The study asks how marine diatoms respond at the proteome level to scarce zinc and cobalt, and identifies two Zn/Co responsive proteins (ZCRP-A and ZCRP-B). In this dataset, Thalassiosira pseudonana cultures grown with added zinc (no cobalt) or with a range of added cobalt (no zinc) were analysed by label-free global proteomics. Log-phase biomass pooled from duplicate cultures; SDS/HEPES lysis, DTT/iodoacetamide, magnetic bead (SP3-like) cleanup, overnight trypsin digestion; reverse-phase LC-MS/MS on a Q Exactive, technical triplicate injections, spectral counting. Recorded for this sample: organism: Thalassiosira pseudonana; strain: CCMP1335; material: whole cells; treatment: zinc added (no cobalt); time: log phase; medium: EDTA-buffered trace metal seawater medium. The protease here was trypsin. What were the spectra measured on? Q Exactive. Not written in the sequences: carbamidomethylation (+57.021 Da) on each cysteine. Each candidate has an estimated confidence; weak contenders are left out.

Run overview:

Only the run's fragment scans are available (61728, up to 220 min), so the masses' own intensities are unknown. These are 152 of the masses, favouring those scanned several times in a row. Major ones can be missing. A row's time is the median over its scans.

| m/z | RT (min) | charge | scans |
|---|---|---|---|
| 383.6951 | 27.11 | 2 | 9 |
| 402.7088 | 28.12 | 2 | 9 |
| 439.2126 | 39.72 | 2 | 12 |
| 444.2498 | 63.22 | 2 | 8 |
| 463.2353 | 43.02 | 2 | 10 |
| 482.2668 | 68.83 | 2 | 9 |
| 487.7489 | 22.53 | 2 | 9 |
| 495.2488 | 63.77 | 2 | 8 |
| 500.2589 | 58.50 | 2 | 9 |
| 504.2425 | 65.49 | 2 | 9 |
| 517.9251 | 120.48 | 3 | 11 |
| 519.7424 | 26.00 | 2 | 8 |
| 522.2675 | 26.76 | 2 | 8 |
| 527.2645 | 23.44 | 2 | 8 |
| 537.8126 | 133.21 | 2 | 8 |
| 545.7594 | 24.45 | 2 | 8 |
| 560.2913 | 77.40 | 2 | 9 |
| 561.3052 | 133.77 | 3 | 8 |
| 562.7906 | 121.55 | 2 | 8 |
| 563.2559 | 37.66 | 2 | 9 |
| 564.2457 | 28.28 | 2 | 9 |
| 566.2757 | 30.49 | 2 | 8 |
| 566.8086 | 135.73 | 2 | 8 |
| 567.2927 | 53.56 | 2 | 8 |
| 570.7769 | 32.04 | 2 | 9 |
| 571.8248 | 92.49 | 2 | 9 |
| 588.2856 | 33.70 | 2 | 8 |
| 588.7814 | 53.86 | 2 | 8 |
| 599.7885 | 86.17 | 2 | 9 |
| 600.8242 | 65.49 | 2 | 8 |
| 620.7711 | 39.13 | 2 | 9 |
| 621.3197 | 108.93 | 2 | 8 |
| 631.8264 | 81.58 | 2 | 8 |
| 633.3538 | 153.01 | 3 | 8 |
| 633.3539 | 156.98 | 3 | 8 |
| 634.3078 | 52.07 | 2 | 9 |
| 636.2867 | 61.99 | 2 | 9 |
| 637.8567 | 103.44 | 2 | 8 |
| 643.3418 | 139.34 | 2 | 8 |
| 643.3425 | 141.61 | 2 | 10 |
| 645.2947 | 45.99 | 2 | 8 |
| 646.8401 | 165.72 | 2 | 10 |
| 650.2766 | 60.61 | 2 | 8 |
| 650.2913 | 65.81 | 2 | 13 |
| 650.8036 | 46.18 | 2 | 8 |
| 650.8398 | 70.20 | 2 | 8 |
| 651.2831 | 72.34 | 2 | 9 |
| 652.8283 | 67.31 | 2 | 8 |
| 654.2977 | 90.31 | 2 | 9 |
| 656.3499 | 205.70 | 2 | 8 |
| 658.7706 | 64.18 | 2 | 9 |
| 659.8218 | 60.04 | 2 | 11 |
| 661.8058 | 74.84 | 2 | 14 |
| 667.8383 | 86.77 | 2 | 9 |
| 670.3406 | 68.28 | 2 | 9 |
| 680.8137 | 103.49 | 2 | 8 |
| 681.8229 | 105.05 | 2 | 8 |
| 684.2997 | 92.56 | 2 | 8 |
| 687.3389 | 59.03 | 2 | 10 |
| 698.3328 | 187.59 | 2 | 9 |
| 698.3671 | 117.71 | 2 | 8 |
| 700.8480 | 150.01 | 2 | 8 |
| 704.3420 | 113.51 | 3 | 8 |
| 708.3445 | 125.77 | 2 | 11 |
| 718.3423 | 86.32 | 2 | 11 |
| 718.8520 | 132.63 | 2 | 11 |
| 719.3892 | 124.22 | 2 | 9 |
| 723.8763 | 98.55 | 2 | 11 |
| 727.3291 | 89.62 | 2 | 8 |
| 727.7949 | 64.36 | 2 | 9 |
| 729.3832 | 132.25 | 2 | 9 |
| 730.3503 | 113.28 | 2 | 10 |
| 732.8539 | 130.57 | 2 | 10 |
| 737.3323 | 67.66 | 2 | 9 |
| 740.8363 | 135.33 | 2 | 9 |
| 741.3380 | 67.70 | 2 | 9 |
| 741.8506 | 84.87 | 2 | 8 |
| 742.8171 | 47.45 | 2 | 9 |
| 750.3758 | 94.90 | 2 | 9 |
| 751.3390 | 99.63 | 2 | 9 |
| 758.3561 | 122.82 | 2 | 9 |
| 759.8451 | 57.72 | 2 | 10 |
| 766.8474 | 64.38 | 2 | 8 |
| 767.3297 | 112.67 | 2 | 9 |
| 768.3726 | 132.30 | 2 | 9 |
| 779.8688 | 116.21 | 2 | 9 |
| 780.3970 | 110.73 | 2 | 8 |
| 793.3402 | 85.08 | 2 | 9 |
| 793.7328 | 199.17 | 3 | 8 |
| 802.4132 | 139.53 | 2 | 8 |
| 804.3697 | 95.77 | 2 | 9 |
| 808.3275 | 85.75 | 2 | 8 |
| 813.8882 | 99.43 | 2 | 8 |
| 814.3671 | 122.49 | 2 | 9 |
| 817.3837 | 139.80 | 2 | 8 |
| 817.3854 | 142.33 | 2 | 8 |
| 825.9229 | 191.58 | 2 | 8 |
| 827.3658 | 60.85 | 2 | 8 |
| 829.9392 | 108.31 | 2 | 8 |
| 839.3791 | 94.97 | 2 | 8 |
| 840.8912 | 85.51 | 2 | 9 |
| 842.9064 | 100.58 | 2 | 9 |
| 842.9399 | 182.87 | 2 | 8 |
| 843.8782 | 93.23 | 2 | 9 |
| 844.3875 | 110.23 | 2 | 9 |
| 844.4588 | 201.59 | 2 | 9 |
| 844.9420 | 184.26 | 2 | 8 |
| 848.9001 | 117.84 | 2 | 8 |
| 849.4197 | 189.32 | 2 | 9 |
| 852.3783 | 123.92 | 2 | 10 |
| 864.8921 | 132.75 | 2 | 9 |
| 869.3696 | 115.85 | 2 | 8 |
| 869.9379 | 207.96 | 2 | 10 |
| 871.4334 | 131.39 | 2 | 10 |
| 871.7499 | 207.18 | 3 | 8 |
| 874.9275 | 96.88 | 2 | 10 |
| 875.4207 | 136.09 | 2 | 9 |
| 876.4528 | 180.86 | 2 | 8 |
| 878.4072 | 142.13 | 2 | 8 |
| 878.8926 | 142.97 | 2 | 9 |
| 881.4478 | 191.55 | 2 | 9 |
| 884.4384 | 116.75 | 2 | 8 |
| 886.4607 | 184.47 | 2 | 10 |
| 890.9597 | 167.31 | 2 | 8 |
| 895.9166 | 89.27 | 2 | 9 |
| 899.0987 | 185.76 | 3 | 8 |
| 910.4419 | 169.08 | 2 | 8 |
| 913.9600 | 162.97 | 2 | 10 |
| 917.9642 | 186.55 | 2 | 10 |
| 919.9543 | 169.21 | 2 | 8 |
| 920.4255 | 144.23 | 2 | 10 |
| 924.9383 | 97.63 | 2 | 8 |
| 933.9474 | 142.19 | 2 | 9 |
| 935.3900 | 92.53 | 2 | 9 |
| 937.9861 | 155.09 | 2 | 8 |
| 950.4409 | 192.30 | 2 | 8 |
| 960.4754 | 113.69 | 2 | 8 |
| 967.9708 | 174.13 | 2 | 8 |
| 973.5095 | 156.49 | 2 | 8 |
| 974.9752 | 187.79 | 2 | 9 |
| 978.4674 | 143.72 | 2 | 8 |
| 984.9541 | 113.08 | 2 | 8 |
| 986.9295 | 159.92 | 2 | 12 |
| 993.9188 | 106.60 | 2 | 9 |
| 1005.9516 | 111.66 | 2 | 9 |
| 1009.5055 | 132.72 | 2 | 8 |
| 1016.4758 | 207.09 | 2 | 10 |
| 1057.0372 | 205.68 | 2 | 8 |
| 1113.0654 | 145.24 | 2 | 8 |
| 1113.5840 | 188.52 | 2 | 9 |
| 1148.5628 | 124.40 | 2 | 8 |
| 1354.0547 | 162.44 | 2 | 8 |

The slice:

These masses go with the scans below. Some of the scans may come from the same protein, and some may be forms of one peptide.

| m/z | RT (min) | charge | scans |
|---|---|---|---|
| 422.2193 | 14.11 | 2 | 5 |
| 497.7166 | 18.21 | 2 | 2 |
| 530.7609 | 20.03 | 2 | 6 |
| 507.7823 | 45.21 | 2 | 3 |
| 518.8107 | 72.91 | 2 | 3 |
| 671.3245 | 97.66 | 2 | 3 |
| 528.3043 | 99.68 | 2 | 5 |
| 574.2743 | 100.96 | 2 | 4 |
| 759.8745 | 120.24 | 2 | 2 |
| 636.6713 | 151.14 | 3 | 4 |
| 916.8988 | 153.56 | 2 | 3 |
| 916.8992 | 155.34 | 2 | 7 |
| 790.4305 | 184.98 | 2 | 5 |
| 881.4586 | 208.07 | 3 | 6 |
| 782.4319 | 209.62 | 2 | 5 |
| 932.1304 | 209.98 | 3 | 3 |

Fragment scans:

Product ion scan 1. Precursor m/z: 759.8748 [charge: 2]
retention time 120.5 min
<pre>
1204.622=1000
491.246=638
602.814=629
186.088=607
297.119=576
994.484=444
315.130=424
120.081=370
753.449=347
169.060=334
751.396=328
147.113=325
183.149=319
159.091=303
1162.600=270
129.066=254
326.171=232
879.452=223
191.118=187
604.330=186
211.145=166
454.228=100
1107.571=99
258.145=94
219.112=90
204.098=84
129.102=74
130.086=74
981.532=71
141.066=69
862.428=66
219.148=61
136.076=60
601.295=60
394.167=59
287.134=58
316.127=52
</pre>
Possible sequences:
* EGQPLDQFISQEK | secure, 99%
Fragment annotation:
  120.081 Imm-F
  129.102 y1-18
  130.086 y1-17
  147.113 y1
  169.060 b2-18
  183.149 internal PL-28
  186.088 internal GQ
  211.145 internal PL
  258.145 y2-18
  287.134 a3
  297.119 b3-18
  315.130 b3
  326.171 internal PLD
  454.228 internal QPLD
  491.246 y4
  601.295 internal PLDQF
  602.814 y10(2+)
  604.330 y5
  751.396 y6
  862.428 y7-17
  879.452 y7
  994.484 y8
  1107.571 y9
  1204.622 y10

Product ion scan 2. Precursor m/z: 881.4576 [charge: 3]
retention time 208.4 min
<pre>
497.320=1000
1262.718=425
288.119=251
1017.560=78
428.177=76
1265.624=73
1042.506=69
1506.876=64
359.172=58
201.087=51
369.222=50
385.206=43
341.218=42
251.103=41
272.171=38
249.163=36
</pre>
Possible sequences:
* SAEYSATAIQNMLPAILQAGDPPRK | uncertain, 60%
Fragment annotation:
  201.087 internal AE
  249.163 y4(2+)
  251.103 internal YS
  288.119 b3
  359.172 internal NML
  497.320 y4
  1017.560 y19(2+)
  1262.718 y12

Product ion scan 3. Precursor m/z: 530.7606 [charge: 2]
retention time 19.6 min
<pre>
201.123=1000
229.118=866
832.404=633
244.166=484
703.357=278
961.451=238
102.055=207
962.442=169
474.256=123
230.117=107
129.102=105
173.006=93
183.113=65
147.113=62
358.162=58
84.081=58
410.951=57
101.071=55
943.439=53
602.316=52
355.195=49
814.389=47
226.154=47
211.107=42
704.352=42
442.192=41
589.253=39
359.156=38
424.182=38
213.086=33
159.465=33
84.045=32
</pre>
Possible sequences:
* VEETQTEPK | secure, 99%
Fragment annotation:
  84.045 Imm-E-18
  84.081 Imm-K-17
  101.071 Imm-Q
  102.055 Imm-E
  129.102 y1-18
  147.113 y1
  201.123 a2
  211.107 b2-18
  226.154 y2-18
  229.118 b2
  244.166 y2
  355.195 y3-18
  358.162 b3
  359.156 internal ETQ
  474.256 y4
  602.316 y5
  703.357 y6
  814.389 y7-18
  832.404 y7
  943.439 y8-18
  961.451 y8

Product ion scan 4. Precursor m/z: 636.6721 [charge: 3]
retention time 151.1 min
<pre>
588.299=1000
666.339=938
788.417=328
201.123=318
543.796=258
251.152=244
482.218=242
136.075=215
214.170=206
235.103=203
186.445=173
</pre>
Possible sequences:
* HLACLALNNLSIPTENK | probable, 90%
Fragment annotation:
  201.123 internal LS
  251.152 b2
  482.218 b4
  588.299 y5
  666.339 b6
  788.417 y7

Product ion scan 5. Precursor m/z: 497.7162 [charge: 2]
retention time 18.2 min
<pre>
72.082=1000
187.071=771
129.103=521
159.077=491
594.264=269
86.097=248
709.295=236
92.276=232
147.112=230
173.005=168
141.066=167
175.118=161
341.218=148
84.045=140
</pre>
Possible sequences:
* GEVDSACTR | secure, 99%
Fragment annotation:
  72.082 Imm-V
  84.045 Imm-E-18
  159.077 a2
  175.118 y1
  187.071 b2
  594.264 y5
  709.295 y6

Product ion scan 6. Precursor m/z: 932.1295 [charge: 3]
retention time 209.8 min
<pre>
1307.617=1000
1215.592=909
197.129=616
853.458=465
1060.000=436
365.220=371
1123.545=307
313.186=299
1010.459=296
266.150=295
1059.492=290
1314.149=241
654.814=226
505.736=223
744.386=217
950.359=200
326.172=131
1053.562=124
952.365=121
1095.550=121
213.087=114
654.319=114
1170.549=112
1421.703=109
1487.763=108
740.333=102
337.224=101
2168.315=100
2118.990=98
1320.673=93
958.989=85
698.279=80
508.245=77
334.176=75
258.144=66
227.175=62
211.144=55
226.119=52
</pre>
Possible sequences:
* PAPVPSKPPQMEDIPDLLETMMTEK | probable, 90%
Fragment annotation:
  197.129 internal PV
  211.144 internal IP
  213.087 internal PD
  226.119 internal PQ
  227.175 internal LL
  258.144 y2-18
  266.150 b3
  313.186 internal PSK
  326.172 internal DIP
  337.224 a4
  365.220 b4
  508.245 y4
  654.319 y11(2+)
  698.279 internal PPQMED
  740.333 y6
  744.386 b14(2+)
  1059.492 y18(2+)
  1060.000 y18(2+) M+1
  1095.550 y9
  1123.545 y19(2+)
  1215.592 y21(2+)
  1307.617 y11
  1487.763 b14

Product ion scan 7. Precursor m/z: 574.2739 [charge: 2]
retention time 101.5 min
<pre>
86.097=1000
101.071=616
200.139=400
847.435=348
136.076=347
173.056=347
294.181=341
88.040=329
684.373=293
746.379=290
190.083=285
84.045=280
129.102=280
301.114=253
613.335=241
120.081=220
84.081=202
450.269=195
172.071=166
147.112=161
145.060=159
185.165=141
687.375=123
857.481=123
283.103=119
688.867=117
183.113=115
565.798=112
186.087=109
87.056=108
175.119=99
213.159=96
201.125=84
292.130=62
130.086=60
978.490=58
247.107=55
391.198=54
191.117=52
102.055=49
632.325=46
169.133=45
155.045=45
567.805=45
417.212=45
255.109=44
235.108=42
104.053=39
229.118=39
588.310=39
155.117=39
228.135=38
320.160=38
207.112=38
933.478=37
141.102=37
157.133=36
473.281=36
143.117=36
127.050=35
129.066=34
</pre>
Possible sequences:
* DGQYAYGVFK | secure, 99%
Fragment annotation:
  84.045 Imm-Q-17
  84.081 Imm-K-17
  88.040 a1
  101.071 Imm-Q
  120.081 Imm-F
  129.102 y1-18
  130.086 y1-17
  136.076 Imm-Y
  145.060 a2
  147.112 y1
  155.045 b2-18
  173.056 b2
  283.103 b3-18
  292.130 internal AYG
  294.181 y2
  301.114 b3
  320.160 internal YGV
  391.198 internal AYGV
  450.269 y4
  613.335 y5
  684.373 y6
  847.435 y7

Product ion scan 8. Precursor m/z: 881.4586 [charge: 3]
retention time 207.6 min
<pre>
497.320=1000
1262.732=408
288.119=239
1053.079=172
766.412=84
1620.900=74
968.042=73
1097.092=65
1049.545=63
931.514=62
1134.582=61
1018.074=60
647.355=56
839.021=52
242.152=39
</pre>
Possible sequences:
* SAEYSATAIQNMLPAILQAGDPPRK | probable, 90%
Fragment annotation:
  242.152 internal IQ
  288.119 b3
  497.320 y4
  931.514 y17(2+)
  1053.079 y20(2+)
  1262.732 y12
  1620.900 y15

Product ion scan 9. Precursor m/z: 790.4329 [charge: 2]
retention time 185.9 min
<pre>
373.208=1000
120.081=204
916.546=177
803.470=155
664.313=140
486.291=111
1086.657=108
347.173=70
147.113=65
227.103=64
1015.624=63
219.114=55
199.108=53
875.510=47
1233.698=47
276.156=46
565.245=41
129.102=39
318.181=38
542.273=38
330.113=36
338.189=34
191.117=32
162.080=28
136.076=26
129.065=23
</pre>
Possible sequences:
* FAQM(+15.99)AVLGFIIPEK | secure, 99%
Fragment annotation:
  120.081 Imm-F
  129.102 y1-18
  147.113 y1
  191.117 a2
  199.108 internal PE-28
  219.114 b2
  227.103 internal PE
  276.156 y2
  318.181 internal LGF
  347.173 b3
  373.208 y3
  486.291 y4
  565.245 b5
  664.313 b6
  803.470 y7
  916.546 y8
  1015.624 y9
  1086.657 y10
  1233.698 y11

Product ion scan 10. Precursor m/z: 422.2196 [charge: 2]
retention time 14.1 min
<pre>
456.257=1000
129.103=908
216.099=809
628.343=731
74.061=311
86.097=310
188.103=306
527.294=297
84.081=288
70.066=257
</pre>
Possible sequences:
* NTTAPPSR | probable, 90%
Fragment annotation:
  70.066 Imm-P
  74.061 Imm-T
  188.103 a2
  216.099 b2
  456.257 y4
  527.294 y5
  628.343 y6

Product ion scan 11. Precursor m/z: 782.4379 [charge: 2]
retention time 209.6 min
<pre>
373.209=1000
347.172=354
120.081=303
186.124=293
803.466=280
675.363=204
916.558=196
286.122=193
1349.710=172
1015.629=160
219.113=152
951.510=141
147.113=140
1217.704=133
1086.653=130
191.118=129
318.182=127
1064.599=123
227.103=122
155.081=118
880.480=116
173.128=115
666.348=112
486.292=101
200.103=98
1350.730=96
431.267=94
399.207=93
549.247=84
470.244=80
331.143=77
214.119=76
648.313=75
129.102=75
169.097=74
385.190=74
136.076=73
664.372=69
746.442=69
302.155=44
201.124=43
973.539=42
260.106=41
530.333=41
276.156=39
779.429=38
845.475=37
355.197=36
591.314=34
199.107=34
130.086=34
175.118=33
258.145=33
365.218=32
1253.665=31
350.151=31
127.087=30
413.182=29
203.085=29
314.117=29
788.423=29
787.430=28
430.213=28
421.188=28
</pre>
Relative to scan 9, this peptide measures about 15.99 Da lighter. The peaks in common include scan 9's y1, y2, y3, y4, y7, y8, y9 and y10. Shifted by that mass: that scan's b5 to 549.247, b6 to 648.313, y11 to 1217.704.
Possible sequences:
* FAQMAVLGFIIPEK | probable, 90%
Fragment annotation:
  120.081 Imm-F
  129.102 y1-18
  130.086 y1-17
  147.113 y1
  191.118 a2
  199.107 internal PE-28
  200.103 internal AQ
  203.085 internal MA
  219.113 b2
  227.103 internal PE
  258.145 y2-18
  260.106 internal QM
  276.156 y2
  302.155 internal MAV
  318.182 internal LGF
  331.143 internal AQM
  347.172 b3
  355.197 y3-18
  373.209 y3
  430.213 internal QMAV
  431.267 internal LGFI
  486.292 y4
  549.247 b5
  648.313 b6
  664.372 y12-18(2+)
  746.442 y6
  803.466 y7
  916.558 y8
  1015.629 y9
  1086.653 y10
  1217.704 y11

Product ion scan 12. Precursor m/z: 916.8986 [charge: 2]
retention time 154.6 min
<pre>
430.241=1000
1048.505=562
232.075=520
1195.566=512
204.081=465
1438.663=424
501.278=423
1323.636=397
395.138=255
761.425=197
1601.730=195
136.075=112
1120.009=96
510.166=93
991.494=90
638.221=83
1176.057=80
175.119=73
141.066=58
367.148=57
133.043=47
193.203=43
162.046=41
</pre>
Possible sequences:
* CAYDGAFGDDFLAPTGR | secure, 99%
Fragment annotation:
  133.043 a1
  136.075 Imm-Y
  175.119 y1
  204.081 a2
  232.075 b2
  367.148 a3
  395.138 b3
  430.241 y4
  501.278 y5
  510.166 b4
  638.221 b6
  761.425 y7
  991.494 y9
  1048.505 y10
  1195.566 y11
  1323.636 y13
  1438.663 y14
  1601.730 y15

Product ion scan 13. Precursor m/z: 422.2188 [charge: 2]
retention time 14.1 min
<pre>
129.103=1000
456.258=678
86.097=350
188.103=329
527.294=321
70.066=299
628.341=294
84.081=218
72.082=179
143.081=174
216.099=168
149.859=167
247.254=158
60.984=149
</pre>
Same precursor as scan 10 and at about the same time. The peaks in common include scan 10's b2, y4, y5 and y6.
Possible sequences:
* NTTAPPSR | probable, 90%
Fragment annotation:
  70.066 Imm-P
  188.103 a2
  216.099 b2
  456.258 y4
  527.294 y5
  628.341 y6

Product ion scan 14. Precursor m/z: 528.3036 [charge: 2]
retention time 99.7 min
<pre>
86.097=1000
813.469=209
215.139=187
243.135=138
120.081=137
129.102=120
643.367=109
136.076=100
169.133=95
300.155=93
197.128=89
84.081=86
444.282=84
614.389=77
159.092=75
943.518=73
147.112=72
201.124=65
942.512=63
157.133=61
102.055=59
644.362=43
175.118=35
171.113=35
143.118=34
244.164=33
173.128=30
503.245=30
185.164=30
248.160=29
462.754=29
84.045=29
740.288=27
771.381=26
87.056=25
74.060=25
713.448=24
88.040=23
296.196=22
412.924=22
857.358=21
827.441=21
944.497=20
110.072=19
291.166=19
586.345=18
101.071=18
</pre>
Possible sequences:
* IEGLGWRPK | secure, 99%
Fragment annotation:
  84.045 Imm-E-18
  84.081 Imm-K-17
  86.097 Imm-L/I
  102.055 Imm-E
  129.102 y1-18
  143.118 internal GL-28
  147.112 y1
  159.092 Imm-W
  171.113 internal GL
  215.139 a2
  243.135 b2
  244.164 y2
  300.155 b3
  462.754 y8-18(2+)
  586.345 y4
  643.367 y5
  813.469 y7
  942.512 y8
  943.518 y8 M+1

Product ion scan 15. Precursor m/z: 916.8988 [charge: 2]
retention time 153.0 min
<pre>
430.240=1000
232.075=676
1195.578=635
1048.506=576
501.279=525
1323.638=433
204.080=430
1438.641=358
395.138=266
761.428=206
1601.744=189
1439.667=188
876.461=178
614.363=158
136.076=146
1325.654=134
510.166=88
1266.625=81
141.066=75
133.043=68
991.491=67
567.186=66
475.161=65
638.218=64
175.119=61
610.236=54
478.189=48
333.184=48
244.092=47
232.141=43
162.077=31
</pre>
Same precursor as scan 12, but 2 min earlier. Recurring here: that scan's y5, y7, y9, y10, y11, y13, y14 and y15.
Possible sequences:
* CAYDGAFGDDFLAPTGR | secure, 99%
Fragment annotation:
  133.043 a1
  136.076 Imm-Y
  175.119 y1
  204.080 a2
  232.075 b2
  232.141 y2
  244.092 internal DGA
  333.184 y3
  395.138 b3
  430.240 y4
  501.279 y5
  510.166 b4
  567.186 b5
  614.363 y6
  638.218 b6
  761.428 y7
  876.461 y8
  991.491 y9
  1048.506 y10
  1195.578 y11
  1266.625 y12
  1323.638 y13
  1438.641 y14
  1601.744 y15

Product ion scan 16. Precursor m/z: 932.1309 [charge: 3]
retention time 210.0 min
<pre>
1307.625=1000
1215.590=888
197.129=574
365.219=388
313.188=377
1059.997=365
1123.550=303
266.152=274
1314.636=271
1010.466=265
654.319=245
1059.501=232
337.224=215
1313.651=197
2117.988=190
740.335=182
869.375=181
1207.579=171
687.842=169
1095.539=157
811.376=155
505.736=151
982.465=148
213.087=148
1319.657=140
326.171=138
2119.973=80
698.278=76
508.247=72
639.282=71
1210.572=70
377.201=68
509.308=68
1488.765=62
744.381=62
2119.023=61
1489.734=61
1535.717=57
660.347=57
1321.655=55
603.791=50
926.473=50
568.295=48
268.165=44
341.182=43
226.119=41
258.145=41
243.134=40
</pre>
The same precursor as scan 6 and at about the same time. The peaks in common include that scan's y4, y6, y9, y11, y11(2+), y18(2+), y19(2+) and y21(2+).
Possible sequences:
* PAPVPSKPPQMEDIPDLLETMMTEK | secure, 99%
Fragment annotation:
  197.129 internal PV
  213.087 internal PD
  226.119 internal PQ
  243.134 internal LE
  258.145 y2-18
  266.152 b3
  268.165 internal APV
  313.188 internal PSK
  326.171 internal DIP
  337.224 a4
  365.219 b4
  377.201 y3
  508.247 y4
  509.308 internal PVPSK
  639.282 y5
  654.319 y11(2+)
  687.842 b13(2+)
  740.335 y6
  744.381 b14(2+)
  869.375 y7
  982.465 y8
  1059.501 y18(2+)
  1059.997 y18(2+) M+1
  1095.539 y9
  1123.550 y19(2+)
  1210.572 y10
  1215.590 y21(2+)
  1307.625 y11
  1313.651 y23(2+)
  1535.717 y13
  2117.988 y18

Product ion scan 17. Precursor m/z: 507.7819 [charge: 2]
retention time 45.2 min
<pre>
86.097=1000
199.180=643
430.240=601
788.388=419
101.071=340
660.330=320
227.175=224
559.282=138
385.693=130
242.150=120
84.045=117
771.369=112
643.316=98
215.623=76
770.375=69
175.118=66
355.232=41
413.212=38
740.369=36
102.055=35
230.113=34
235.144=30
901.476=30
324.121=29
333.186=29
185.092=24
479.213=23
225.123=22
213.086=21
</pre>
Possible sequences:
* LLQTEPGTR | secure, 99%
Fragment annotation:
  84.045 Imm-E-18
  86.097 Imm-L/I
  101.071 Imm-Q
  102.055 Imm-E
  175.118 y1
  199.180 a2
  215.623 y4(2+)
  227.175 b2
  230.113 internal QT
  242.150 internal LQ
  333.186 y3
  355.232 b3
  385.693 y7-18(2+)
  413.212 y4-17
  430.240 y4
  559.282 y5
  660.330 y6
  770.375 y7-18
  771.369 y7-17
  788.388 y7
  901.476 y8

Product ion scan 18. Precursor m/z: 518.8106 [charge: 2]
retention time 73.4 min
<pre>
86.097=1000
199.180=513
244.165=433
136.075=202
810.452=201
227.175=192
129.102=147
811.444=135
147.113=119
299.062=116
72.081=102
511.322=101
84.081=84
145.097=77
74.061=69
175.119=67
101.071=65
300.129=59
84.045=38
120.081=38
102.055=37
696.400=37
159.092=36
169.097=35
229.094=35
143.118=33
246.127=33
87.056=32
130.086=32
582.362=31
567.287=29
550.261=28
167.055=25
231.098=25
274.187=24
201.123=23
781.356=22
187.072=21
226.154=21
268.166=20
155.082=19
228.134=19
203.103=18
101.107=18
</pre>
Possible sequences:
* LLNNAPAVPK | secure, 99%
Fragment annotation:
  72.081 Imm-V
  84.081 Imm-K-17
  86.097 Imm-L/I
  87.056 Imm-N
  101.107 Imm-K
  129.102 y1-18
  130.086 y1-17
  147.113 y1
  169.097 internal AP
  199.180 a2
  226.154 y2-18
  227.175 b2
  228.134 internal LN
  229.094 internal NN
  244.165 y2
  268.166 internal PAV
  300.129 internal NNA
  511.322 y5
  582.362 y6
  696.400 y7
  810.452 y8

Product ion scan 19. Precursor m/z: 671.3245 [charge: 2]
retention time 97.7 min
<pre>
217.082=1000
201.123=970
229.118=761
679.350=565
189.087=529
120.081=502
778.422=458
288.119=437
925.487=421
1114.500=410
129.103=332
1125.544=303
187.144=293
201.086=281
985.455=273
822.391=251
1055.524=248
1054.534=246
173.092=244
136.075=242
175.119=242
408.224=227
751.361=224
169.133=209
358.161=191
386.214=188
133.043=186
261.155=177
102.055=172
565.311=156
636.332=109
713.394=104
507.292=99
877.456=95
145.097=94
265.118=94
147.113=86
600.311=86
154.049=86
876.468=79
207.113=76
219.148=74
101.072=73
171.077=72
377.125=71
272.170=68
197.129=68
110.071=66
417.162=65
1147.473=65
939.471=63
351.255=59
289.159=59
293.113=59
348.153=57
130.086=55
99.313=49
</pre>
Possible sequences:
* SEAEFVNYQVR | secure, 99%
Fragment annotation:
  101.072 Imm-Q
  102.055 Imm-E
  120.081 Imm-F
  136.075 Imm-Y
  175.119 y1
  189.087 a2
  217.082 b2
  288.119 b3
  348.153 internal AEF
  417.162 b4
  565.311 y4
  679.350 y5
  778.422 y6
  925.487 y7
  1054.534 y8
Probably mixed in: VEEYADEVFNK, charge 2, m/z 671.81; its peaks: y1 147.113, b2 229.118, y2 261.155, b3 358.161, y3 408.224, y4 507.292, y5 636.332, y6 751.361, y9 1114.500

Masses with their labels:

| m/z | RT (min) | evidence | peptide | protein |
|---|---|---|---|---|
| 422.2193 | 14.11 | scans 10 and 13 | NTTAPPSR | Uncharacterized protein (B8BYQ5) |
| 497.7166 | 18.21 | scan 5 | GEVDSACTR | Peptidase M10 metallopeptidase domain-containing protein (B8C1M7) |
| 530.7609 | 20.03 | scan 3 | VEETQTEPK | Uncharacterized protein (B8BYQ5) |
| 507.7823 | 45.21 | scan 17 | LLQTEPGTR | Fucoxanthin chlorophyll a/c protein-LI818 clade (B5YLU3) |
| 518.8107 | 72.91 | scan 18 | LLNNAPAVPK | Uncharacterized protein (B8BYQ5) |
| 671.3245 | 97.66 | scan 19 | SEAEFVNYQVR | Fucoxanthin chlorophyll a/c protein-LI818 clade (B5YLU3) |
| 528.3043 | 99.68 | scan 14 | IEGLGWRPK | Fucoxanthin chlorophyll a/c protein-LI818 clade (B5YLU3) |
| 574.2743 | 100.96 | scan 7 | DGQYAYGVFK | Uncharacterized protein (B8BYQ5) |
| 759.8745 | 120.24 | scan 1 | EGQPLDQFISQEK | Uncharacterized protein (B8BYQ5) |
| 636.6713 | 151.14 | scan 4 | HLACLALNNLSIPTENK | Uncharacterized protein (B8BYQ5) |
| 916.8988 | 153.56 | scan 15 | CAYDGAFGDDFLAPTGR | Fucoxanthin chlorophyll a/c protein-LI818 clade (B5YLU3) |
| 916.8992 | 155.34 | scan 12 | CAYDGAFGDDFLAPTGR | Fucoxanthin chlorophyll a/c protein-LI818 clade (B5YLU3) |
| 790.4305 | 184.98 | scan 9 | FAQM(+15.99)AVLGFIIPEK | Fucoxanthin chlorophyll a/c protein-LI818 clade (B5YLU3) |
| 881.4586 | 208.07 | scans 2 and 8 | SAEYSATAIQNMLPAILQAGDPPRK | Uncharacterized protein (B8BYQ5) |
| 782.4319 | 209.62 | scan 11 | FAQMAVLGFIIPEK | Fucoxanthin chlorophyll a/c protein-LI818 clade (B5YLU3) |
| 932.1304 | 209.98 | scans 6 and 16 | PAPVPSKPPQMEDIPDLLETMMTEK | Uncharacterized protein (B8BYQ5) |

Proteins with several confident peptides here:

- Scans 1, 3, 4, 6, 7, 8, 10, 13, 16 and 18: 8 peptides of Uncharacterized protein (THAPSDRAFT_21916, B8BYQ5, Thalassiosira pseudonana). These scans cover residues 31-64, 115-131, 207-216, 260-267, 356-365, 431-455 and 519-531 of its 556 residues. Scan 2 may belong here too.
- Scans 9, 11, 12, 14, 15, 17 and 19: 5 peptides of Fucoxanthin chlorophyll a/c protein-LI818 clade (Lhcx6_1, B5YLU3, Thalassiosira pseudonana). These scans cover residues 72-102, 129-137 and 142-161 of its 199 residues.